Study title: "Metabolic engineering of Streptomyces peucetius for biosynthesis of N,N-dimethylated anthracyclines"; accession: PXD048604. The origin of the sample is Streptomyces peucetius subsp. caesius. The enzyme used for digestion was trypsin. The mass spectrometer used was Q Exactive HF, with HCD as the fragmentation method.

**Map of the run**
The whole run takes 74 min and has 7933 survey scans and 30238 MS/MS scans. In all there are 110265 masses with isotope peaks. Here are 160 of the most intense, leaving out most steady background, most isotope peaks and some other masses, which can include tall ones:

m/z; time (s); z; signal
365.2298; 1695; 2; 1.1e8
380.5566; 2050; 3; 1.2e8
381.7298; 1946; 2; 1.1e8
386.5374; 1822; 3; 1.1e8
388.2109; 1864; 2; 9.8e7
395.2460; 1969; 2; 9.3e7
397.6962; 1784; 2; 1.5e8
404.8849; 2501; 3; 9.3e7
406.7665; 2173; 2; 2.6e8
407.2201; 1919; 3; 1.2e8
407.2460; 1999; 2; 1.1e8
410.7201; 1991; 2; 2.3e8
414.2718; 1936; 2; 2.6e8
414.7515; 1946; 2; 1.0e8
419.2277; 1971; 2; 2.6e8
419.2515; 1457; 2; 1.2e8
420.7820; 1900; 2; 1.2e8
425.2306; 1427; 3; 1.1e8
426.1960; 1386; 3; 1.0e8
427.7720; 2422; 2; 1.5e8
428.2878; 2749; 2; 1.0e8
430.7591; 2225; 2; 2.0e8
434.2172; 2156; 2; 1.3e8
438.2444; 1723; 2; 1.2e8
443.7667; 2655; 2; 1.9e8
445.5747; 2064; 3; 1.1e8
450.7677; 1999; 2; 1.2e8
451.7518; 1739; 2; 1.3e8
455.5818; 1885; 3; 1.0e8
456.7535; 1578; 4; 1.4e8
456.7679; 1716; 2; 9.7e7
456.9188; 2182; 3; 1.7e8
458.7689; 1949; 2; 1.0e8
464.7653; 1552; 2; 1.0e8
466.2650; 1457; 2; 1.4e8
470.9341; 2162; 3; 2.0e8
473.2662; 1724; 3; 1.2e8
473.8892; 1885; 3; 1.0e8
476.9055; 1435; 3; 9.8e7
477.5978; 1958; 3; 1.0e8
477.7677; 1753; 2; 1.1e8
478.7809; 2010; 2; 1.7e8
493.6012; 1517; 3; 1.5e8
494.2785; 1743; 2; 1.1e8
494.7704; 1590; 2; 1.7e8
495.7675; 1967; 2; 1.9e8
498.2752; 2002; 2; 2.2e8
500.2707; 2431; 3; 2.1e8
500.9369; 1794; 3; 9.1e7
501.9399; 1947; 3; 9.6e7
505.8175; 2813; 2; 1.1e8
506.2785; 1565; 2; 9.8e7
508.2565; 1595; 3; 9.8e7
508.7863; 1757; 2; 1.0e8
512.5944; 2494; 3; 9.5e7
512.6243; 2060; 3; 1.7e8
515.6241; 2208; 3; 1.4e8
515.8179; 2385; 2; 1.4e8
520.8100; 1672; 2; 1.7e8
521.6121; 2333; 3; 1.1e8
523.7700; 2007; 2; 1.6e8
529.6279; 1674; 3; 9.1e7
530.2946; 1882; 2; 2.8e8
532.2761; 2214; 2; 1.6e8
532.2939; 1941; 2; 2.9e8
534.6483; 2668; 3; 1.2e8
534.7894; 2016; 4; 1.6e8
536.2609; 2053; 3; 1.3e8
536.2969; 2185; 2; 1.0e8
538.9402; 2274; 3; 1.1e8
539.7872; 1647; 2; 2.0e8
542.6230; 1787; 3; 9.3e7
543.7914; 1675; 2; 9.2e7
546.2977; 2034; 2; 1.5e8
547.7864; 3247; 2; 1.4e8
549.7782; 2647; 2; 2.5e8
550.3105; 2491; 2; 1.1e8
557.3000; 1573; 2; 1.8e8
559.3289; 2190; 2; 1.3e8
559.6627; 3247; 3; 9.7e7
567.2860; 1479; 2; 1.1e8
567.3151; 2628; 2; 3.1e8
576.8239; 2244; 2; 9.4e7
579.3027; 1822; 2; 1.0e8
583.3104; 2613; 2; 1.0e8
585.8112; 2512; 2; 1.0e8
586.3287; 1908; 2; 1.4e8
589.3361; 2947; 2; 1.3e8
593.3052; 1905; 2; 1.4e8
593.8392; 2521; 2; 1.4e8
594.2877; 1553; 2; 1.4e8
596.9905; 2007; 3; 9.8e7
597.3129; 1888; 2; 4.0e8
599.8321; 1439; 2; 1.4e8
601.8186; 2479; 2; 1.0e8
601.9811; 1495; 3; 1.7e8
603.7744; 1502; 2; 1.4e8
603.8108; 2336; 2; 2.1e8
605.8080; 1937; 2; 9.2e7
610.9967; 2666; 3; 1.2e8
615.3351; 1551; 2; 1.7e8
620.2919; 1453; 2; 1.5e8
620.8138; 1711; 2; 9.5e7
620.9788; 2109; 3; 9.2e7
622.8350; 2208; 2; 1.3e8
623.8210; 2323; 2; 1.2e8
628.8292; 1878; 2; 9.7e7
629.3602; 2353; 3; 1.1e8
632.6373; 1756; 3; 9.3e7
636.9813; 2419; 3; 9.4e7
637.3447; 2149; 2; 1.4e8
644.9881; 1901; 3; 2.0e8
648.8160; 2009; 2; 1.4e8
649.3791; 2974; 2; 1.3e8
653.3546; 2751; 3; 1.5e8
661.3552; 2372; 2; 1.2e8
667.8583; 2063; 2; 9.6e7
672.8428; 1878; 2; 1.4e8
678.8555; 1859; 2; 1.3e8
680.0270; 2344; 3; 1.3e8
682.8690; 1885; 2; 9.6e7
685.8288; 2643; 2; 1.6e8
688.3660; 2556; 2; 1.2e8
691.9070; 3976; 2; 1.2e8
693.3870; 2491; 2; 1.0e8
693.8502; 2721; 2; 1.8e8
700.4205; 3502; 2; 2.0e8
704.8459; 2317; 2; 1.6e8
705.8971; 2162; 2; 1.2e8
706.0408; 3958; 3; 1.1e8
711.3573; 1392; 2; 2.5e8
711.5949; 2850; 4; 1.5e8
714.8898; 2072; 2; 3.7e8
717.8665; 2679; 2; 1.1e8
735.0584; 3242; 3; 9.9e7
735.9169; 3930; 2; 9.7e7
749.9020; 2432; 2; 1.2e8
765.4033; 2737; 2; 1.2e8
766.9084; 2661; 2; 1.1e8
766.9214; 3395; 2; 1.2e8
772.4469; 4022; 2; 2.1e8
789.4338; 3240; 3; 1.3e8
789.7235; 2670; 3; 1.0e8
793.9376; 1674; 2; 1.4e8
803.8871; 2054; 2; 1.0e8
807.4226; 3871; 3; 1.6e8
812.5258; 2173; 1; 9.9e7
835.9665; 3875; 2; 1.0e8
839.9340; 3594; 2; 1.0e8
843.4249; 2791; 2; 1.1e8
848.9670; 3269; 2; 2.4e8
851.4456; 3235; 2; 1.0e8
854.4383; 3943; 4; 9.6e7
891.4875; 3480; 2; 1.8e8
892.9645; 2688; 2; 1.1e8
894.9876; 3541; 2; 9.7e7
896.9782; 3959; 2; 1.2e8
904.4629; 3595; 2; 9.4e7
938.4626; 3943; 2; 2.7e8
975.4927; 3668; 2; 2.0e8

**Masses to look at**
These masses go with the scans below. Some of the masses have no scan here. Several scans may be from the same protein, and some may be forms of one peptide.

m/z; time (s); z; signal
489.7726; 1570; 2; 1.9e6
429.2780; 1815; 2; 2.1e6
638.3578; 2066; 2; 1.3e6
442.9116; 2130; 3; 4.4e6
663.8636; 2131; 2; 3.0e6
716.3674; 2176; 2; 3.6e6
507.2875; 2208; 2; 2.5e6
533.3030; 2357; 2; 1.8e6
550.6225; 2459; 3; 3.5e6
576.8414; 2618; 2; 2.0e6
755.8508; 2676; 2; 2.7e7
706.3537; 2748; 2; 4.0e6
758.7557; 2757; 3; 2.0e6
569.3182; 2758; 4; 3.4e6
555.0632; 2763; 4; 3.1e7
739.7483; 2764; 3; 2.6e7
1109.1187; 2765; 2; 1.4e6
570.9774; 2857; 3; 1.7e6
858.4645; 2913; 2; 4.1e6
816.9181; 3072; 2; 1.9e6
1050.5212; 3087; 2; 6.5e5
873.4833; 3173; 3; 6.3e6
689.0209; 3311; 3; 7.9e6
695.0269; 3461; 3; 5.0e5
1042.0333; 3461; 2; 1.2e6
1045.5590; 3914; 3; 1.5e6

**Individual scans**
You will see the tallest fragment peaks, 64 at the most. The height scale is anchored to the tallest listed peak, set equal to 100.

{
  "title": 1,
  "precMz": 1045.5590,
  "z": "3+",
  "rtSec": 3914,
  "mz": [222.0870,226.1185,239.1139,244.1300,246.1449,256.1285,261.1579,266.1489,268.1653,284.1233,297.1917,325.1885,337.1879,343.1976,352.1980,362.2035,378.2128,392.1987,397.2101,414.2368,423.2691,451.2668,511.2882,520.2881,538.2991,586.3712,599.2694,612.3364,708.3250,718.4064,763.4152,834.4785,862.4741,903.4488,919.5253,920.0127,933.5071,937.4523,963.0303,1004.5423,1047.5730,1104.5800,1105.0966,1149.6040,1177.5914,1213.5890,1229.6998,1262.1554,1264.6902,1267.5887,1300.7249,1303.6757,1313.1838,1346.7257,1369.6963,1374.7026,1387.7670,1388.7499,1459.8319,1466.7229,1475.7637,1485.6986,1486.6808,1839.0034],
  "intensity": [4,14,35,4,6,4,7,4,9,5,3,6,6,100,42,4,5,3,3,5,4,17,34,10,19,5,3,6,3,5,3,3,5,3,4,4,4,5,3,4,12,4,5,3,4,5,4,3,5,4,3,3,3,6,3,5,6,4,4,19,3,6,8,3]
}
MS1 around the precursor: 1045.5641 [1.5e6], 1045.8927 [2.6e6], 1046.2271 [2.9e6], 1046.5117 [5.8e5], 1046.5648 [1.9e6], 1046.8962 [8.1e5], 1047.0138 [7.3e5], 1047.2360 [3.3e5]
Candidates:
1. THLVSPQVAAATAVLGHLASPADLSDTPAPAGV | confident
Identified fragments: 226.1185 internal PQ, 239.1139 b2, 244.1300 internal AAT, 246.1449 y3, 256.1285 internal ASP, 266.1489 internal PAP, 284.1233 internal PAD, 325.1885 y4-18, 337.1879 internal PAPA, 343.1976 y4, 352.1980 b3, 397.2101 internal PADL, 414.2368 y5, 423.2691 a4, 451.2668 b4, 511.2882 y6, 520.2881 b5-18, 538.2991 b5, 599.2694 internal PADLSD, 612.3364 y7, 763.4152 b7, 834.4785 a8, 862.4741 b8, 919.5253 b19^2, 933.5071 b9, 963.0303 b20^2, 1004.5423 b10, 1104.5800 b23^2, 1262.1554 b26^2, 1303.6757 b27-18^2, 1346.7257 b14, 1459.8319 b15
Looks chimeric with: LFMAYPGVFYSDDGQILR (2+), giving 261.1579 b2, 392.1987 b3, 586.3712 y5, 903.4488 y8, 1213.5890 y10, 1466.7229 y13

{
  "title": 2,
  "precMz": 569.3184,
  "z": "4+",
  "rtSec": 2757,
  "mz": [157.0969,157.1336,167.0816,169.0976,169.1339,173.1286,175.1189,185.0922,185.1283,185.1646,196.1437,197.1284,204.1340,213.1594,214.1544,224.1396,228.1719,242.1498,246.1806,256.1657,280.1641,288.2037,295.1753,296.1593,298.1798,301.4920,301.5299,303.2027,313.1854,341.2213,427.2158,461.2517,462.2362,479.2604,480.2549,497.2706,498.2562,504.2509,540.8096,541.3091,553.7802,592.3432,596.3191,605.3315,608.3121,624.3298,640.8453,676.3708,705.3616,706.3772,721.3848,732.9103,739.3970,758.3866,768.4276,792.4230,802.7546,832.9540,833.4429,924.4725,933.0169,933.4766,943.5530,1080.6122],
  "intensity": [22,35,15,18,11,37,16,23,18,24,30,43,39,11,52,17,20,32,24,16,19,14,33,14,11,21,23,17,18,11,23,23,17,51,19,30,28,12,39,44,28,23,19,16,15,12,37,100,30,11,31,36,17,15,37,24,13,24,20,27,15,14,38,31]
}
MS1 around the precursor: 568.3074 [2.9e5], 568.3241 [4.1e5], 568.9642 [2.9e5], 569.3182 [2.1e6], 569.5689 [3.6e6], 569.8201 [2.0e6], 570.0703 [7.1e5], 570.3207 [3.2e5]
Candidates:
1. QIAPSLEAIAAEHGDK(+57.02)IQVVK | possible
2. QIAPSLEAIAAEHGDKIQVVK(+57.02) | unlikely
3. QIAPSLEAIAAEHGD(+57.02)KIQVVK | unlikely
Source protein: Thioredoxin (trxA, A0ABY6I993), if the peptide is right
Identified fragments (best match): 157.0969 internal PS-28, 157.1336 internal IA-28, 167.0816 internal PS-18, 169.0976 internal AP, 173.1286 y3^2, 185.0922 internal PS, 185.1283 internal IA, 214.1544 a2, 224.1396 b2-18, 228.1719 y2-18, 242.1498 b2, 246.1806 y2, 256.1657 internal AIA, 295.1753 b3-18, 296.1593 b3-17, 313.1854 b3, 427.2158 internal PSLE, 479.2604 b5-18, 497.2706 b5, 498.2562 internal PSLEA, 540.8096 y9^2, 541.3091 y9^2 iso1, 592.3432 b6-18, 596.3191 y10-18^2, 605.3315 y10^2, 640.8453 y11^2, 676.3708 y12^2, 721.3848 b7-18, 732.9103 y13^2, 739.3970 b7, 768.4276 y14^2, 792.4230 b8-18, 832.9540 y15^2, 933.0169 y17^2, 943.5530 y8, 1080.6122 y9

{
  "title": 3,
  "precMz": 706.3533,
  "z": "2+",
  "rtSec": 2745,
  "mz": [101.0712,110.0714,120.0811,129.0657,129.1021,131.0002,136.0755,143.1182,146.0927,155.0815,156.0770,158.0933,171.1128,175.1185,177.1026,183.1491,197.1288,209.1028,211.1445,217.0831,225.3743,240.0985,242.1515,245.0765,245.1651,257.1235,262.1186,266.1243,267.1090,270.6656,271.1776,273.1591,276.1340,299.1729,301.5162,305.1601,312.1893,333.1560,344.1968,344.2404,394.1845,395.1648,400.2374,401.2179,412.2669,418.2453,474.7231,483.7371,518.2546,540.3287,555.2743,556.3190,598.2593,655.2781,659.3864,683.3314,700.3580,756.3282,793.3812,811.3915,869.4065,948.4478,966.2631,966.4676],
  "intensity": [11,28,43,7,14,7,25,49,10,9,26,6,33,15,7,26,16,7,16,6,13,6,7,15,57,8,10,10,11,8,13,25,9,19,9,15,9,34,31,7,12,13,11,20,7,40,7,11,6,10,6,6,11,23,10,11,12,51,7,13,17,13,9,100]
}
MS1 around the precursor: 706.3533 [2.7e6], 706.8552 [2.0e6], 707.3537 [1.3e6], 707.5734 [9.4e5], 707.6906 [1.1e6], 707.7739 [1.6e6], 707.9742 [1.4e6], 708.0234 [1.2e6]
Candidates:
1. GIAGFPLTGGEQQH | confident
Identified fragments: 101.0712 Q immonium, 110.0714 H immonium, 120.0811 F immonium, 129.0657 internal AG, 143.1182 a2, 156.0770 y1, 171.1128 b2, 183.1491 internal PL-28, 211.1445 internal PL, 242.1515 b3, 257.1235 internal QQ, 266.1243 y2-18, 267.1090 y2-17, 271.1776 a4, 276.1340 internal AGF, 299.1729 b4, 394.1845 y3-18, 395.1648 y3-17, 483.7371 y9^2, 555.2743 internal PLTGGE, 598.2593 y5, 655.2781 y6, 756.3282 y7, 869.4065 y8, 948.4478 y9-18, 966.4676 y9

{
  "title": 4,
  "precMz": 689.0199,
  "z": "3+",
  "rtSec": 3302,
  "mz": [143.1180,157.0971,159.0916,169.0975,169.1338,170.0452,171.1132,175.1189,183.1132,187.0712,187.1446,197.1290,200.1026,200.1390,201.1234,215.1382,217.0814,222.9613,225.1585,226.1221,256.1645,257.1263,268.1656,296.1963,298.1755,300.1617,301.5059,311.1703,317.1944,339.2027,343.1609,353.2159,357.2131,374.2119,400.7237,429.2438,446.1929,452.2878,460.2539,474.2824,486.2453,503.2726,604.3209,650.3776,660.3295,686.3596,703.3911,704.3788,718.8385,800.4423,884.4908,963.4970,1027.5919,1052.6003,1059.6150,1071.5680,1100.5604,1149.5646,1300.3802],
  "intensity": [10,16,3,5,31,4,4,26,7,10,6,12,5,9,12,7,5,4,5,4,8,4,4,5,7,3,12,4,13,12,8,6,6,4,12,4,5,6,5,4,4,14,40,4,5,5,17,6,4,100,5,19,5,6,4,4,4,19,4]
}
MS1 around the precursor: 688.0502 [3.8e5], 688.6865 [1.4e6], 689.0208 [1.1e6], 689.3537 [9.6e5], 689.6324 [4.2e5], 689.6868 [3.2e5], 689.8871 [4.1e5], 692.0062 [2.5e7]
Candidates: no reliable match

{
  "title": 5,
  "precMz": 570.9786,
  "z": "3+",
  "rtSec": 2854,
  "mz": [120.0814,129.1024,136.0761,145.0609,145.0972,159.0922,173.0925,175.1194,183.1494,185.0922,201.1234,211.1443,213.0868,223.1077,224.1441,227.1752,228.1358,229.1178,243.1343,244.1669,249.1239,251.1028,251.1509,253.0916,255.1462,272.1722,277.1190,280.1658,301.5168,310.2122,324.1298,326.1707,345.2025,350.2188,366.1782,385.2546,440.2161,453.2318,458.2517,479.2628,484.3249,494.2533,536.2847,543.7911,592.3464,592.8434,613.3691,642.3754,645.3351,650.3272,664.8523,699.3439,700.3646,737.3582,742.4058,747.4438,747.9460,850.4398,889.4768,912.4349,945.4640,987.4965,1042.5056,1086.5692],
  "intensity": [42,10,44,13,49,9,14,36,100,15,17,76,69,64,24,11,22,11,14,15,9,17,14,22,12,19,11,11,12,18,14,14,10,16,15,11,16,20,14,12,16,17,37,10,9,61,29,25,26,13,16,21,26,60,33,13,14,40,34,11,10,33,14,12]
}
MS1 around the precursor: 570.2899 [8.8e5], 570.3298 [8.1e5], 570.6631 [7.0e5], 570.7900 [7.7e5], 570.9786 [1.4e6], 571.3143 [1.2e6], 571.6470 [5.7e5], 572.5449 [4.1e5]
Candidates:
1. TAPLIEVHISNPYTR | confident
Source protein: 3-dehydroquinate dehydratase (aroQ, A0ABY6I509)
Identified fragments: 136.0761 Y immonium, 145.0972 a2, 173.0925 b2, 175.1194 y1, 350.2188 internal VHI, 366.1782 internal EVH, 479.2628 internal IEVH, 494.2533 y8^2, 536.2847 y4, 543.7911 y9^2, 650.3272 y5, 664.8523 y11^2, 737.3582 y6, 850.4398 y7, 987.4965 y8, 1086.5692 y9

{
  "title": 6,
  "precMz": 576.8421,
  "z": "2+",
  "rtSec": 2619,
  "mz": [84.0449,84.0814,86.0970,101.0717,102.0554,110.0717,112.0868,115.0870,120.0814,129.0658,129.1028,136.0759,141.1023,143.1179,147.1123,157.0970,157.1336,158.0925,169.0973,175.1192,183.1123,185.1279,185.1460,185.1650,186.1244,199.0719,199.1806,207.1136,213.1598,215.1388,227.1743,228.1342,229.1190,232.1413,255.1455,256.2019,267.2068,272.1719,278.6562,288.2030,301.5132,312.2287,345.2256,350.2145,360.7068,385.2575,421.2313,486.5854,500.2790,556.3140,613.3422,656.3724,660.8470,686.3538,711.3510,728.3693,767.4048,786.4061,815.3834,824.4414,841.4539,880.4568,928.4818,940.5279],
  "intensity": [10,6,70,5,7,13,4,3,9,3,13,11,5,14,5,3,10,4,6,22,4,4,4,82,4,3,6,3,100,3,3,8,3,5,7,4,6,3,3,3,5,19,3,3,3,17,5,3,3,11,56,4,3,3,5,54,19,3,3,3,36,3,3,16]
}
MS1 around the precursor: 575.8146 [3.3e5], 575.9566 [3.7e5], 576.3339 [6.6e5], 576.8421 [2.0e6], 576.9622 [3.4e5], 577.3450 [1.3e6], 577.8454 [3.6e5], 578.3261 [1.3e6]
Candidates:
1. VLVLN(+0.98)GPNLGR | confident
Source protein: 3-dehydroquinate dehydratase (aroQ, A0ABY6I509)
Identified fragments: 86.0970 L/I immonium, 112.0868 R-17 immonium, 158.0925 y1-17, 175.1192 y1, 185.1650 a2, 213.1598 b2, 228.1342 internal NL, 229.1190 internal LN(+0.98), 232.1413 y2, 312.2287 b3, 345.2256 y3, 421.2313 y8^2, 613.3422 y6, 728.3693 y7, 841.4539 y8, 940.5279 y9

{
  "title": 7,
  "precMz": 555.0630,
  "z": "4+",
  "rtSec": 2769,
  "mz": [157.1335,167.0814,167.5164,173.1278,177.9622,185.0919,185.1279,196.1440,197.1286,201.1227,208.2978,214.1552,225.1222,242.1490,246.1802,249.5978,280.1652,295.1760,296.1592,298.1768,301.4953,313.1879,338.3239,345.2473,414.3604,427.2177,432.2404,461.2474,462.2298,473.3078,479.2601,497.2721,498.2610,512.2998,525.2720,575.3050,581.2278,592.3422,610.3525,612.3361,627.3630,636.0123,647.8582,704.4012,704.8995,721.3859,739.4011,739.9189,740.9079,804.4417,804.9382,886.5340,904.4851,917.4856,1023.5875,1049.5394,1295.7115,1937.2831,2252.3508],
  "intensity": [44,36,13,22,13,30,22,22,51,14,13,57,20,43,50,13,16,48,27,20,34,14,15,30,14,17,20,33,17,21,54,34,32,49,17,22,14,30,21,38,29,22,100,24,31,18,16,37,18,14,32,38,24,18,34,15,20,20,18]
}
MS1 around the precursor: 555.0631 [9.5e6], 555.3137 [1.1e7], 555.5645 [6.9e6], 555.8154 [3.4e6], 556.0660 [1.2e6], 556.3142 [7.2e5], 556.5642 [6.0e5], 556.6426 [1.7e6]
Candidates:
1. QIAPSLEAIAAEHGDKIQVVK | confident
Source protein: Thioredoxin (trxA, A0ABY6I993)
Identified fragments: 157.1335 internal IA-28, 167.0814 internal PS-18, 173.1278 y3^2, 185.0919 internal PS, 185.1279 internal IA, 201.1227 internal SL, 214.1552 a2, 225.1222 b2-17, 242.1490 b2, 246.1802 y2, 280.1652 internal PSL-18, 295.1760 b3-18, 296.1592 b3-17, 298.1768 internal PSL, 313.1879 b3, 345.2473 y3, 427.2177 internal PSLE, 432.2404 y12^3, 473.3078 y4, 479.2601 b5-18, 497.2721 b5, 512.2998 y9^2, 592.3422 b6-18, 610.3525 b6, 612.3361 y11^2, 647.8582 y12^2, 704.4012 y13^2, 704.8995 y13^2 iso1, 721.3859 b7-18, 739.4011 b7, 739.9189 y14^2, 804.4417 y15^2, 886.5340 y8, 904.4851 y17^2, 1023.5875 y9

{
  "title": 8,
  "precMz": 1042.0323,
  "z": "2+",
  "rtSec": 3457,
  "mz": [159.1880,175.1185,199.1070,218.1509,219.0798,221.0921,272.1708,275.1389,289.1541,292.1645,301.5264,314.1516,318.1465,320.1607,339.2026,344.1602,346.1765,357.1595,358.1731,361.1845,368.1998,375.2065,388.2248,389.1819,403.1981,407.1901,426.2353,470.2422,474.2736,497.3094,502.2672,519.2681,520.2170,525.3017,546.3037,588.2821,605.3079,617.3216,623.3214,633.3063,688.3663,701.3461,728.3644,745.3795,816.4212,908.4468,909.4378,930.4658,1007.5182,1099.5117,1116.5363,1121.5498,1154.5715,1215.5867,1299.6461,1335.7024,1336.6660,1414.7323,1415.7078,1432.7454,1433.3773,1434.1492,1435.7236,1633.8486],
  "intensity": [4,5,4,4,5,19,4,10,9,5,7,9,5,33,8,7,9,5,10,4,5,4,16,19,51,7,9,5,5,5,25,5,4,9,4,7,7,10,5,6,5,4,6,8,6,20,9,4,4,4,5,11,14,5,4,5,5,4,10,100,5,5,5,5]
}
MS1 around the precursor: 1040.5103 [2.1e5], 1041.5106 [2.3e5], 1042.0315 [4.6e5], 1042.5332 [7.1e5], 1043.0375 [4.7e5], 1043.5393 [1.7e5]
Candidates:
1. YGVMSIPTLNVYQNGEVAK | probable
Source protein: Thioredoxin (trxA, A0ABY6I993)
Identified fragments: 199.1070 internal PT, 218.1509 y2, 219.0798 internal MS, 221.0921 b2, 292.1645 a3, 318.1465 internal VMS, 320.1607 b3, 426.2353 internal PTLN, 520.2170 b5-18, 525.3017 internal PTLNV, 617.3216 y6, 633.3063 b6-18, 688.3663 internal PTLNVY, 728.3644 y7-17, 745.3795 y7, 908.4468 y8, 1007.5182 y9, 1121.5498 y10, 1335.7024 y12, 1414.7323 y13-18, 1415.7078 y13-17, 1432.7454 y13

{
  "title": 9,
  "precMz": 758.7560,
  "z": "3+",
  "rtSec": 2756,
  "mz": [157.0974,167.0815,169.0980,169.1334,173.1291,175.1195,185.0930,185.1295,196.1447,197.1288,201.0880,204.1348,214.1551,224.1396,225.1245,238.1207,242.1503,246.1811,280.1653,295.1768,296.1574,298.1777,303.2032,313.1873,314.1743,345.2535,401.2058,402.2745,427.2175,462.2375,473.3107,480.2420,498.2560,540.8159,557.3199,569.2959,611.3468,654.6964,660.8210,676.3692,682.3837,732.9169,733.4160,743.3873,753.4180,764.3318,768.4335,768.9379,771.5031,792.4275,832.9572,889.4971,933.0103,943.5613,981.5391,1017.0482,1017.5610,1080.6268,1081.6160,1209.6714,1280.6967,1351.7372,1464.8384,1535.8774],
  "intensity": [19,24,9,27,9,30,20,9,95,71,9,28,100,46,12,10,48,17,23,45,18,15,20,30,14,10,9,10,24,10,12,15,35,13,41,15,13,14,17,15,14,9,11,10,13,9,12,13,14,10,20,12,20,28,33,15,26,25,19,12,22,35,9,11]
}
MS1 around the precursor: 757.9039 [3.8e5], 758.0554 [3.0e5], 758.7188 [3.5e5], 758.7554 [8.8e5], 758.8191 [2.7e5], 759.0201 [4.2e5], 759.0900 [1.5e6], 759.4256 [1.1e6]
Compared with scan 7, the neutral mass is about 57.02 Da heavier. Shared peaks include that scan's b2, b3, y2, y3, y3^2 and y4. Shifted by that mass, divided by the ion's charge: that scan's y8 to 943.5613, y9 to 1080.6268, y9^2 to 540.8159, y12^2 to 676.3692, y13^2 to 732.9169.
Candidates:
1. QIAPSLEAIAAEHGDK(+57.02)IQVVK | possible
2. QIAPSLEAIAAEHGDKIQVVK(+57.02) | unlikely
Source protein: Thioredoxin (trxA, A0ABY6I993), if the peptide is right
Identified fragments (best match): 157.0974 internal PS-28, 167.0815 internal PS-18, 169.0980 internal AP, 173.1291 y3^2, 185.0930 internal PS, 185.1295 internal IA, 201.0880 internal EA, 214.1551 a2, 224.1396 b2-18, 225.1245 b2-17, 242.1503 b2, 246.1811 y2, 280.1653 internal PSL-18, 295.1768 b3-18, 296.1574 b3-17, 298.1777 internal PSL, 313.1873 b3, 314.1743 internal LEA, 345.2535 y3, 401.2058 internal SLEA, 427.2175 internal PSLE, 473.3107 y4, 480.2420 b5-17, 498.2560 internal PSLEA, 540.8159 y9^2, 654.6964 y18^3, 676.3692 y12^2, 732.9169 y13^2, 733.4160 y13^2 iso1, 768.4335 y14^2, 768.9379 y14^2 iso1, 771.5031 y6, 792.4275 b8-18, 832.9572 y15^2, 889.4971 y16^2, 933.0103 y17^2, 943.5613 y8, 981.5391 y18^2, 1017.0482 y19^2, 1080.6268 y9, 1209.6714 y10, 1280.6967 y11, 1351.7372 y12, 1464.8384 y13, 1535.8774 y14

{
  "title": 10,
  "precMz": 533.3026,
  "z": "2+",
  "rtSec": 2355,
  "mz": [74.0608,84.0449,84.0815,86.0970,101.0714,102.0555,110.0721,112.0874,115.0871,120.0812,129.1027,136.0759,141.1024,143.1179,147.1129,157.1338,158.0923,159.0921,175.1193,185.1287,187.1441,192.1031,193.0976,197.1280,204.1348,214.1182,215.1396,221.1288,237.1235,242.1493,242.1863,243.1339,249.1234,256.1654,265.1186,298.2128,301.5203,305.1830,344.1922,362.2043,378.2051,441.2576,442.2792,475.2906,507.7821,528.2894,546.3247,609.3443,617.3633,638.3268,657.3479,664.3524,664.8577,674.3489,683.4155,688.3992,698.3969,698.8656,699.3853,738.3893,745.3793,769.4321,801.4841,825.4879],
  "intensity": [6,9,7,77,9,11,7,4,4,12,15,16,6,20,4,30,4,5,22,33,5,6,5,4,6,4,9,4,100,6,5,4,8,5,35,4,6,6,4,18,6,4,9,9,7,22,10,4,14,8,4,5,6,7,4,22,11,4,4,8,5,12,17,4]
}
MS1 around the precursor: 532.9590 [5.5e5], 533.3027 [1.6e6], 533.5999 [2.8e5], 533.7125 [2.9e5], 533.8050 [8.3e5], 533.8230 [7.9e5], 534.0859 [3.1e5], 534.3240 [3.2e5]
Candidates:
1. TYLAAALGTGK | confident
Identified fragments: 74.0608 a1, 84.0815 K-17 immonium, 86.0970 L/I immonium, 129.1027 y1-18, 136.0759 Y immonium, 147.1129 y1, 204.1348 y2, 214.1182 internal AAA, 237.1235 a2, 242.1493 internal ALG, 256.1654 internal LAA, 265.1186 b2, 305.1830 y3, 344.1922 y4-18, 362.2043 y4, 378.2051 b3, 475.2906 y5, 546.3247 y6, 617.3633 y7, 688.3992 y8, 801.4841 y9
Looks chimeric with: ALLAGIPQQR (2+), giving 175.1193 y1, 185.1287 b2, 298.2128 b3, 528.2894 y4, 698.3969 y6, 769.4321 y7

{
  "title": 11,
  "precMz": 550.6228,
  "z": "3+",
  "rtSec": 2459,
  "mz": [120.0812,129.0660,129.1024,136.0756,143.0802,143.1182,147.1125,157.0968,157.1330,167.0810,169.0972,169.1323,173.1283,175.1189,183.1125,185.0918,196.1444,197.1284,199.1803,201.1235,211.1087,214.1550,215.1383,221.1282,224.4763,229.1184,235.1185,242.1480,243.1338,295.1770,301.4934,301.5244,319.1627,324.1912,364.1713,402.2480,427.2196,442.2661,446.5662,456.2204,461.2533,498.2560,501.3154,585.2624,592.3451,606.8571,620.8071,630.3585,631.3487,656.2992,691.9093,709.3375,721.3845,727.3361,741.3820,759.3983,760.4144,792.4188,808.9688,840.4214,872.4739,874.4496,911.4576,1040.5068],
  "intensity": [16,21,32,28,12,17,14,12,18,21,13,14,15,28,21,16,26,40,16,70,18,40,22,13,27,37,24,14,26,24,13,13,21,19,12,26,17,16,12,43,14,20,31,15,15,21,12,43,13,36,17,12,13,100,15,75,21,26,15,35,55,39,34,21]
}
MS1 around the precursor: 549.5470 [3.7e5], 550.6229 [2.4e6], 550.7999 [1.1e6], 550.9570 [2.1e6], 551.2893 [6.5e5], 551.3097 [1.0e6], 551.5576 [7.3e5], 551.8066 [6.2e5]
Compared with scan 7, the neutral mass is about 567.38 Da lighter. The peaks in common include that scan's b2. Moved by the same mass, divided by the ion's charge: that scan's y8 to 319.1627 (y3 here), y9 to 456.2204 (y4 here), y12^2 to 364.1713 (y7^2 here), y17^2 to 620.8071 (y12^2 here).
Candidates:
1. QIAPSLEAIAAEHGDK | confident
Source protein: Thioredoxin (trxA, A0ABY6I993)
Identified fragments: 129.1024 y1-18, 147.1125 y1, 214.1550 a2, 242.1480 b2, 295.1770 b3-18, 319.1627 y3, 364.1713 y7^2, 427.2196 internal PSLE, 456.2204 y4, 498.2560 internal PSLEA, 585.2624 y5, 592.3451 b6-18, 620.8071 y12^2, 656.2992 y6, 721.3845 b7-18, 727.3361 y7, 792.4188 b8-18, 840.4214 y8, 911.4576 y9, 1040.5068 y10
Looks chimeric with: EVIEEVLNR (2+), giving 175.1189 y1, 229.1184 b2, 402.2480 y3, 501.3154 y4, 630.3585 y5, 759.3983 y6

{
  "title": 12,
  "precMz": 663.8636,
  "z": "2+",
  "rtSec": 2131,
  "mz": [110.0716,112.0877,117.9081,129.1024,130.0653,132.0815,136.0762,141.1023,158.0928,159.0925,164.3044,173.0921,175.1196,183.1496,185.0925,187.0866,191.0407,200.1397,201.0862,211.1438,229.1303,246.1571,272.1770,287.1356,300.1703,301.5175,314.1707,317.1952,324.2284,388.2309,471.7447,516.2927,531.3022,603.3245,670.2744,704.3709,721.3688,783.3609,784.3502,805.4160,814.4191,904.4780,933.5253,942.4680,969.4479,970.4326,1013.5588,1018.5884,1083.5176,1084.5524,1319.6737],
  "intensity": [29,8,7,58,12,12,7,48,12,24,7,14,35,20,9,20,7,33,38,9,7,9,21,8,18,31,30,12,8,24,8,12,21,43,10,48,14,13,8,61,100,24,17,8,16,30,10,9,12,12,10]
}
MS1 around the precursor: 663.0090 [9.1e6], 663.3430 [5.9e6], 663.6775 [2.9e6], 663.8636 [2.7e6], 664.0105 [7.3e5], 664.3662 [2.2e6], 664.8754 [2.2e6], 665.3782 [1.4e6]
Candidates:
1. AEIAKPADWVAR | confident
Source protein: Zinc-dependent metalloprotease (OGH68_20405, A0ABY6I997)
Identified fragments: 112.0877 R-17 immonium, 158.0928 y1-17, 159.0925 W immonium, 173.0921 a2, 175.1196 y1, 201.0862 b2, 229.1303 y2-17, 246.1571 y2, 314.1707 b3, 531.3022 y4, 814.4191 y7, 1013.5588 y9
Looks chimeric with: LWSSGHTEAIVTTSQAAAR (3+), giving 300.1703 b2, 317.1952 y3, 388.2309 y4, 603.3245 y6, 704.3709 y7, 805.4160 y8, 904.4780 y9, 969.4479 b9

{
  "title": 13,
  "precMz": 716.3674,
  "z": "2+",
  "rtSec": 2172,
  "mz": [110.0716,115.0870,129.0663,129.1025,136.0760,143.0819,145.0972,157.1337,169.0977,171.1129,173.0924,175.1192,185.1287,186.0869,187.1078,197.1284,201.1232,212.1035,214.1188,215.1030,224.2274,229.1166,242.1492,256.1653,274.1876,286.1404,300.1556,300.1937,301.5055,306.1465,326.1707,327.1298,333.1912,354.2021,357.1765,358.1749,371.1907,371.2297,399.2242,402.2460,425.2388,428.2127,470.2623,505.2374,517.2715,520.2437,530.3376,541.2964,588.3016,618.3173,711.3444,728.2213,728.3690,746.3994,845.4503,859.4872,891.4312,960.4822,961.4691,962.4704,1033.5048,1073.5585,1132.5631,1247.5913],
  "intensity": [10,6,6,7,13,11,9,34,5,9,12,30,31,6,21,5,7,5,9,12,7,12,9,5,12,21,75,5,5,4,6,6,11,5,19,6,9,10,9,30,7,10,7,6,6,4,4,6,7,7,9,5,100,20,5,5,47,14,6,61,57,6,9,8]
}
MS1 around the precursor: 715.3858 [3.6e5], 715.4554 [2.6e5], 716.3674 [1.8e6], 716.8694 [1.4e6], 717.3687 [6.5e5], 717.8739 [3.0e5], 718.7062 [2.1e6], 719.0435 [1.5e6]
Candidates:
1. ALDVAAYPNDVQR | confident
Identified fragments: 115.0870 internal AA-28, 136.0760 Y immonium, 143.0819 internal AA, 157.1337 a2, 171.1129 internal VA, 175.1192 y1, 185.1287 b2, 187.1078 internal DV-28, 201.1232 internal LD-28, 212.1035 internal PN, 215.1030 internal DV, 229.1166 internal LD, 242.1492 internal VAA, 286.1404 internal DVA, 300.1556 b3, 306.1465 internal AAY, 327.1298 internal PND, 357.1765 internal DVAA, 371.2297 a4, 399.2242 b4, 402.2460 y3, 470.2623 b5, 517.2715 y4, 541.2964 b6, 711.3444 y6-17, 728.3690 y6, 891.4312 y7, 962.4704 y8, 1033.5048 y9, 1247.5913 y11
Looks chimeric with: TAGQLDVQLGDTGR (2+), giving 173.0924 b2, 358.1749 b4, 505.2374 y5, 618.3173 y6, 845.4503 y8, 1073.5585 y10

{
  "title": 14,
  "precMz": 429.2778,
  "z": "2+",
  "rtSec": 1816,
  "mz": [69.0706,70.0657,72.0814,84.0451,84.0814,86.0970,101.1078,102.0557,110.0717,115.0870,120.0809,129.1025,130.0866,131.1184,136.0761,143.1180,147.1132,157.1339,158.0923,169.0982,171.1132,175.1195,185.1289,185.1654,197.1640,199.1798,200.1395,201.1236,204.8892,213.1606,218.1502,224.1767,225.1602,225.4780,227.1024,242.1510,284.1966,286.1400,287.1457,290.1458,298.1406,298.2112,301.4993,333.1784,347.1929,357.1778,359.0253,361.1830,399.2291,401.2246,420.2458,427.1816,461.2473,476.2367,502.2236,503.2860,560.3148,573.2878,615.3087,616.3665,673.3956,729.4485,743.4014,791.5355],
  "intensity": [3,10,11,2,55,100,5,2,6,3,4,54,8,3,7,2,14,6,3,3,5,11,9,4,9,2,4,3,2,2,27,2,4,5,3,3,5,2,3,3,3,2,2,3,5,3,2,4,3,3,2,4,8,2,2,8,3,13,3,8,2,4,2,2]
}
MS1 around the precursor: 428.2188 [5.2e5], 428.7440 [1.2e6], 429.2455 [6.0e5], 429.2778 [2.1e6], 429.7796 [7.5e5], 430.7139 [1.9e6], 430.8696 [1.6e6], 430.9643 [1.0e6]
Candidates:
1. KLLGLDAK | confident
Source protein: Zinc-dependent metalloprotease (OGH68_20405, A0ABY6I997)
Identified fragments: 84.0814 K-17 immonium, 86.0970 L/I immonium, 101.1078 a1, 129.1025 y1-18, 130.0866 y1-17, 147.1132 y1, 200.1395 y2-18, 201.1236 y2-17, 218.1502 y2, 224.1767 b2-18, 225.1602 b2-17, 284.1966 internal LLG, 286.1400 internal GLD, 333.1784 y3, 357.1778 internal GLDA, 503.2860 y5, 616.3665 y6, 729.4485 y7

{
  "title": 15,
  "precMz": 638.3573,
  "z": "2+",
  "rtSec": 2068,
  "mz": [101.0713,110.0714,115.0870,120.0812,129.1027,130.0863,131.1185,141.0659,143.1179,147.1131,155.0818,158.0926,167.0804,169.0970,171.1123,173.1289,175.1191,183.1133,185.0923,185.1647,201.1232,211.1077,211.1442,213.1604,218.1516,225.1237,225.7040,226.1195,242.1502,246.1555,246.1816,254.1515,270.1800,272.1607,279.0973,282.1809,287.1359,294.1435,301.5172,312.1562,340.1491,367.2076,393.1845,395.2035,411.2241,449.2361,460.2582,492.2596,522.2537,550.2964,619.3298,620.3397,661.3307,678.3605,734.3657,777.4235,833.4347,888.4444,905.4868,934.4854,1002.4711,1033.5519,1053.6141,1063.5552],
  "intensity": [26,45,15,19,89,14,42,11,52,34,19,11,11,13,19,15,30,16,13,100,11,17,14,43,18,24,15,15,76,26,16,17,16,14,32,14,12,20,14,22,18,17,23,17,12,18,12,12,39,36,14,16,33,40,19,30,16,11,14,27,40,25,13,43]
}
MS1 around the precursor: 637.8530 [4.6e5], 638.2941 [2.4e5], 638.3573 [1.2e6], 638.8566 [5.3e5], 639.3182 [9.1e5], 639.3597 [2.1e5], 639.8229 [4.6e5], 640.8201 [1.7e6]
Candidates:
1. VLGTQVQGFQAK | confident
Source protein: LytR C-terminal domain-containing protein (OGH68_17685, A0ABY6I8E5)
Identified fragments: 101.0713 Q immonium, 120.0812 F immonium, 129.1027 y1-18, 130.0863 y1-17, 147.1131 y1, 185.1647 a2, 201.1232 y2-17, 213.1604 b2, 218.1516 y2, 254.1515 internal LGT-18, 270.1800 b3, 272.1607 internal LGT, 287.1359 internal GTQ, 550.2964 y5, 661.3307 y6-17, 678.3605 y6, 777.4235 y7, 888.4444 y8-17, 905.4868 y8, 1063.5552 y10

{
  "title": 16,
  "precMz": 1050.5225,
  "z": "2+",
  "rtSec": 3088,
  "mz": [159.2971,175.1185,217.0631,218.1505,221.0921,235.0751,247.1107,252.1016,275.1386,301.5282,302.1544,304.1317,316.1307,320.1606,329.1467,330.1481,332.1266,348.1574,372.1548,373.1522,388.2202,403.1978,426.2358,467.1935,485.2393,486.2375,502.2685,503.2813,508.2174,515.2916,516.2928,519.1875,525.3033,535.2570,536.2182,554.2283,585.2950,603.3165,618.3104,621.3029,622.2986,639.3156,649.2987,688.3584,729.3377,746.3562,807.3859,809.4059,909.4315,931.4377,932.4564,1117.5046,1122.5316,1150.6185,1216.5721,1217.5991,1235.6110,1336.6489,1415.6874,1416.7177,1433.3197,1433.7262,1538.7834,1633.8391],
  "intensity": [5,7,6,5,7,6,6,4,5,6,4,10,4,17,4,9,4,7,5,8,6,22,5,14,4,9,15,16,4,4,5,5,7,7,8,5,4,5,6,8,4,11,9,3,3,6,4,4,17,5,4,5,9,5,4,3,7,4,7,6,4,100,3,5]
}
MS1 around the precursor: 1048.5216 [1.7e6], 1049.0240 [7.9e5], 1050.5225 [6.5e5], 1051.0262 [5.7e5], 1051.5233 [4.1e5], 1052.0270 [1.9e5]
Compared with scan 8, this peptide measures about 16.98 Da heavier. Shared peaks include scan 8's b2, b3 and y2.
Candidates:
1. YGVM(+15.99)SIPTLNVYQN(+0.98)GEVAK | confident
Source protein: Thioredoxin (trxA, A0ABY6I993)
Identified fragments: 217.0631 internal M(+15.99)S-18, 218.1505 y2, 221.0921 b2, 235.0751 internal M(+15.99)S, 247.1107 internal VM(+15.99), 302.1544 b3-18, 304.1317 internal GVM(+15.99), 320.1606 b3, 330.1481 internal M(+15.99)SI-18, 348.1574 internal M(+15.99)SI, 403.1978 b4-64, 426.2358 internal PTLN, 467.1935 b4, 503.2813 y5, 525.3033 internal PTLNV, 536.2182 b5-18, 554.2283 b5, 603.3165 b6-64, 618.3104 y6, 649.2987 b6-18, 729.3377 y7-17, 746.3562 y7, 909.4315 y8, 1122.5316 y10, 1217.5991 y11-18, 1235.6110 y11, 1416.7177 y13-17, 1433.7262 y13, 1633.8391 y15

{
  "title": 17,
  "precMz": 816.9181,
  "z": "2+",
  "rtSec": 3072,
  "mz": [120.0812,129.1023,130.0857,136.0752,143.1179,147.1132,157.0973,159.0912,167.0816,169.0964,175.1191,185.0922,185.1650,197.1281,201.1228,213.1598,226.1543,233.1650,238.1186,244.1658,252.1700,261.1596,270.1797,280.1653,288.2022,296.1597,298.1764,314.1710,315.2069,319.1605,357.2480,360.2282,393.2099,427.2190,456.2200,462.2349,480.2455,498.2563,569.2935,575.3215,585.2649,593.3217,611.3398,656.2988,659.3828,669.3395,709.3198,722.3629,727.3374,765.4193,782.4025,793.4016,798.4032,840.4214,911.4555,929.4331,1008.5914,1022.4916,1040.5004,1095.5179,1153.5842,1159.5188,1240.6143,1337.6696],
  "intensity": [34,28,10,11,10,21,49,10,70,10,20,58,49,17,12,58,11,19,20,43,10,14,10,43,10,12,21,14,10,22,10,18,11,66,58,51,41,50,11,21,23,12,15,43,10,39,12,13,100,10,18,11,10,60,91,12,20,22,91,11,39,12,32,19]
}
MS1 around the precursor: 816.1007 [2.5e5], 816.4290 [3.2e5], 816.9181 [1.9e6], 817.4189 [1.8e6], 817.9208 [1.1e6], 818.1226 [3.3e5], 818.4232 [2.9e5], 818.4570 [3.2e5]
Against scan 11, the neutral mass is about 17.02 Da lighter. Shared peaks include scan 11's y3, y4, y5, y6, y7, y8, y9 and y10.
Candidates:
1. (-17.03)-QIAPSLEAIAAEHGDK | confident
Source protein: Thioredoxin (trxA, A0ABY6I993)
Identified fragments: 129.1023 y1-18, 130.0857 y1-17, 147.1132 y1, 157.0973 internal PS-28, 167.0816 internal PS-18, 169.0964 internal AP, 185.0922 internal PS, 197.1281 a2, 201.1228 internal SL, 280.1653 internal PSL-18, 296.1597 b3, 298.1764 internal PSL, 314.1710 internal LEA, 319.1605 y3, 393.2099 b4, 427.2190 internal PSLE, 456.2200 y4, 462.2349 b5-18, 480.2455 b5, 498.2563 internal PSLEA, 575.3215 b6-18, 585.2649 y5, 593.3217 b6, 611.3398 internal PSLEAI, 656.2988 y6, 669.3395 y13^2, 709.3198 y7-18, 722.3629 b7, 727.3374 y7, 765.4193 a8, 793.4016 b8, 840.4214 y8, 911.4555 y9, 1022.4916 y10-18, 1040.5004 y10, 1153.5842 y11, 1240.6143 y12, 1337.6696 y13

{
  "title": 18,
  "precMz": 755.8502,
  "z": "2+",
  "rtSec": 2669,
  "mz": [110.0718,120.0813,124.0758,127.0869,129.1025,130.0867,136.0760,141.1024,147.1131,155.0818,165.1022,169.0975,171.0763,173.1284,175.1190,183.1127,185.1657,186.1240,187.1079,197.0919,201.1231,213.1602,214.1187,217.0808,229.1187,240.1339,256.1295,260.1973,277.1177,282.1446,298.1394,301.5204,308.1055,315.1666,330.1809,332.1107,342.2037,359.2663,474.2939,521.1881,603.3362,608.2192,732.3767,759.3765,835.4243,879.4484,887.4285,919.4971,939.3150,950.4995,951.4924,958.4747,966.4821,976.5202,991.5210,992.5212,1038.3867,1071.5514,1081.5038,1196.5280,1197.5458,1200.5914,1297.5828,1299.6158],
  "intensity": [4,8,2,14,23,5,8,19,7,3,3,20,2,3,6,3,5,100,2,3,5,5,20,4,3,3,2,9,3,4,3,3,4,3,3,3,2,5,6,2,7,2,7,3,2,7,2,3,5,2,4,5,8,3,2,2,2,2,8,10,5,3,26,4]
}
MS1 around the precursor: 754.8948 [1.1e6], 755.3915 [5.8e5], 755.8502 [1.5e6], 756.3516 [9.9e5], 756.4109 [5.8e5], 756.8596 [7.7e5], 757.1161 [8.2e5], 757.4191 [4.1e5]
Candidates:
1. NVTDDSFEEDVLK | confident
Source protein: Thioredoxin (trxA, A0ABY6I993)
Identified fragments: 120.0813 F immonium, 129.1025 y1-18, 130.0867 y1-17, 147.1131 y1, 173.1284 internal VT-28, 183.1127 internal VT-18, 186.1240 a2, 197.0919 b2-17, 201.1231 internal VT, 214.1187 b2, 217.0808 internal TD, 260.1973 y2, 277.1177 internal FE, 298.1394 b3-17, 315.1666 b3, 332.1107 internal TDD, 359.2663 y3, 474.2939 y4, 521.1881 internal FEED, 603.3362 y5, 732.3767 y6, 879.4484 y7, 966.4821 y8, 1081.5038 y9, 1196.5280 y10, 1297.5828 y11
Looks chimeric with: LVVELAQNAADAAAR (2+), giving 175.1190 y1, 213.1602 b2, 759.3765 y8, 887.4285 y9, 958.4747 y10, 1071.5514 y11, 1200.5914 y12

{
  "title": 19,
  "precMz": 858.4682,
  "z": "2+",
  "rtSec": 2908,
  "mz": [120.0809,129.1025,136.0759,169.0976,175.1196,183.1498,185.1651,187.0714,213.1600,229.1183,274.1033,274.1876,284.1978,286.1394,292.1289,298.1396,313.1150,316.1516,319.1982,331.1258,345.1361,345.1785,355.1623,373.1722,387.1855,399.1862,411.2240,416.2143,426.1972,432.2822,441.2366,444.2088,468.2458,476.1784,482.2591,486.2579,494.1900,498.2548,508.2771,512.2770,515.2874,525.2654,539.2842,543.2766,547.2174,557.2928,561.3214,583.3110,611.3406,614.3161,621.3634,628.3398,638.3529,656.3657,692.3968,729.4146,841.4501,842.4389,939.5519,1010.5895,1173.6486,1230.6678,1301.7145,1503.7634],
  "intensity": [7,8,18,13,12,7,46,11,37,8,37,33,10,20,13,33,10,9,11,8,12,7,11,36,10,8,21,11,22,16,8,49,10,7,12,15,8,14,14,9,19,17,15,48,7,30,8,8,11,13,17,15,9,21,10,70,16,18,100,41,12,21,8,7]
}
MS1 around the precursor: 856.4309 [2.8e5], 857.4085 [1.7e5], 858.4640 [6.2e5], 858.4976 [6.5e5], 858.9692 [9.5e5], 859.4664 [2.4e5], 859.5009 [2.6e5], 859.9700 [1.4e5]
Candidates:
1. VLSDAGYAPLPAEIATK | confident
Identified fragments: 129.1025 y1-18, 136.0759 Y immonium, 169.0976 internal AP, 185.1651 a2, 187.0714 internal DA, 213.1600 b2, 274.1033 internal SDA, 292.1289 internal AGY, 298.1396 internal PAE, 316.1516 internal LSD, 319.1982 y3, 331.1258 internal SDAG, 387.1855 internal LSDA, 411.2240 internal LPAE, 432.2822 y4, 468.2458 b5-18, 482.2591 internal PAEIA, 486.2579 b5, 508.2771 internal PLPAE, 525.2654 b6-18, 543.2766 b6, 561.3214 y5, 583.3110 internal PAEIAT, 621.3634 internal PLPAEI, 729.4146 y7, 939.5519 y9, 1010.5895 y10, 1173.6486 y11, 1230.6678 y12, 1301.7145 y13, 1503.7634 y15

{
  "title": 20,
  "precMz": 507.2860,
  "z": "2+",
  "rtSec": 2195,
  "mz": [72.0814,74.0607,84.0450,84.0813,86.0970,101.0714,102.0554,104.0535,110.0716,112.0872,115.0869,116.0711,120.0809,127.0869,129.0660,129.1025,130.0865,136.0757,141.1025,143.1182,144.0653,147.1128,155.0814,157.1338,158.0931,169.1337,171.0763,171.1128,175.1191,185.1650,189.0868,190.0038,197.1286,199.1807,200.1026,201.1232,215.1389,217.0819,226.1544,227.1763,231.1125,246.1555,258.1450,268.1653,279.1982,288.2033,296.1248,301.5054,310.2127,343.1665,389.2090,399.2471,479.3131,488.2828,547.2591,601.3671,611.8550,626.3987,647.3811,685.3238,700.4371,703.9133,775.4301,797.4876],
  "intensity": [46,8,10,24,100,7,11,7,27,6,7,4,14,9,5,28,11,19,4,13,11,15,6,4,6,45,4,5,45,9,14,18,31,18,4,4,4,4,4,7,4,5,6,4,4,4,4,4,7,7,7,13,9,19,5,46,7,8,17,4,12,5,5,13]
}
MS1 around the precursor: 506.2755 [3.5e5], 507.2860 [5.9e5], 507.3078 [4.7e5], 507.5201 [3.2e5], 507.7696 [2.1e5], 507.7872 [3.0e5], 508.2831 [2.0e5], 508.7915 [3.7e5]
Candidates:
1. DTPVLVVDR | confident
Source protein: Zinc-dependent metalloprotease (OGH68_20405, A0ABY6I997)
Identified fragments: 72.0814 V immonium, 74.0607 T immonium, 86.0970 L/I immonium, 112.0872 R-17 immonium, 158.0931 y1-17, 175.1191 y1, 189.0868 a2, 217.0819 b2, 296.1248 b3-18, 310.2127 internal PVL, 399.2471 y7^2, 488.2828 y4, 601.3671 y5, 700.4371 y6, 797.4876 y7

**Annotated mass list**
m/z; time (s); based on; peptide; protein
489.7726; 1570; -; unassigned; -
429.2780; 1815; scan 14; KLLGLDAK; Zinc-dependent metalloprotease (A0ABY6I997)
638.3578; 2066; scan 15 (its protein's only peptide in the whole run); VLGTQVQGFQAK; LytR C-terminal domain-containing protein (A0ABY6I8E5) (rests on one peptide)
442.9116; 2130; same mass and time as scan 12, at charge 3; AEIAKPADWVAR; Zinc-dependent metalloprotease (A0ABY6I997)
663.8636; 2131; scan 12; AEIAKPADWVAR; Zinc-dependent metalloprotease (A0ABY6I997)
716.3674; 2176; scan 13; ALDVAAYPNDVQR; -
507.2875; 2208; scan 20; DTPVLVVDR; Zinc-dependent metalloprotease (A0ABY6I997)
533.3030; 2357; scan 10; TYLAAALGTGK; -
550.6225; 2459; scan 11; QIAPSLEAIAAEHGDK; trxA
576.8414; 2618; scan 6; VLVLN(+0.98)GPNLGR; aroQ
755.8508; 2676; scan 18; NVTDDSFEEDVLK; trxA
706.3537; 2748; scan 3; GIAGFPLTGGEQQH; -
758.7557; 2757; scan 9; QIAPSLEAIAAEHGDK(+57.02)IQVVK (uncertain); trxA, if the peptide is right
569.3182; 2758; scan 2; QIAPSLEAIAAEHGDK(+57.02)IQVVK (only a guess); trxA, if the peptide is right
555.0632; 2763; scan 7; QIAPSLEAIAAEHGDKIQVVK; trxA
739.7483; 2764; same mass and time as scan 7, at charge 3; QIAPSLEAIAAEHGDKIQVVK; trxA
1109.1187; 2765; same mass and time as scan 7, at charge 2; QIAPSLEAIAAEHGDKIQVVK; trxA
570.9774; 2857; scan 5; TAPLIEVHISNPYTR; aroQ
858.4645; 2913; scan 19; VLSDAGYAPLPAEIATK; -
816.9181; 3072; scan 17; (-17.03)-QIAPSLEAIAAEHGDK; trxA
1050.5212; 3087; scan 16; YGVM(+15.99)SIPTLNVYQN(+0.98)GEVAK; trxA
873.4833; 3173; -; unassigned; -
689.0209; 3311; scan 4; unassigned; -
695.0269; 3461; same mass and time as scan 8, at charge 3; YGVMSIPTLNVYQNGEVAK; trxA
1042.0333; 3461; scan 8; YGVMSIPTLNVYQNGEVAK; trxA
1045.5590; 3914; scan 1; THLVSPQVAAATAVLGHLASPADLSDTPAPAGV; -

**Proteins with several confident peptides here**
- Scans 5 and 6: 2 peptides of 3-dehydroquinate dehydratase (aroQ, A0ABY6I509). These scans cover residues 5-15 and 94-108 of its 146 residues.
- Scans 7, 8, 11, 16, 17 and 18: 4 peptides of Thioredoxin (trxA, A0ABY6I993). These scans cover residues 7-19, 38-58 and 71-89 of its 110 residues. Scans 2 and 9 may belong here too.
- Scans 12, 14 and 20: 3 peptides of Zinc-dependent metalloprotease (OGH68_20405, A0ABY6I997). These scans cover residues 67-75, 320-327 and 364-375 of its 384 residues.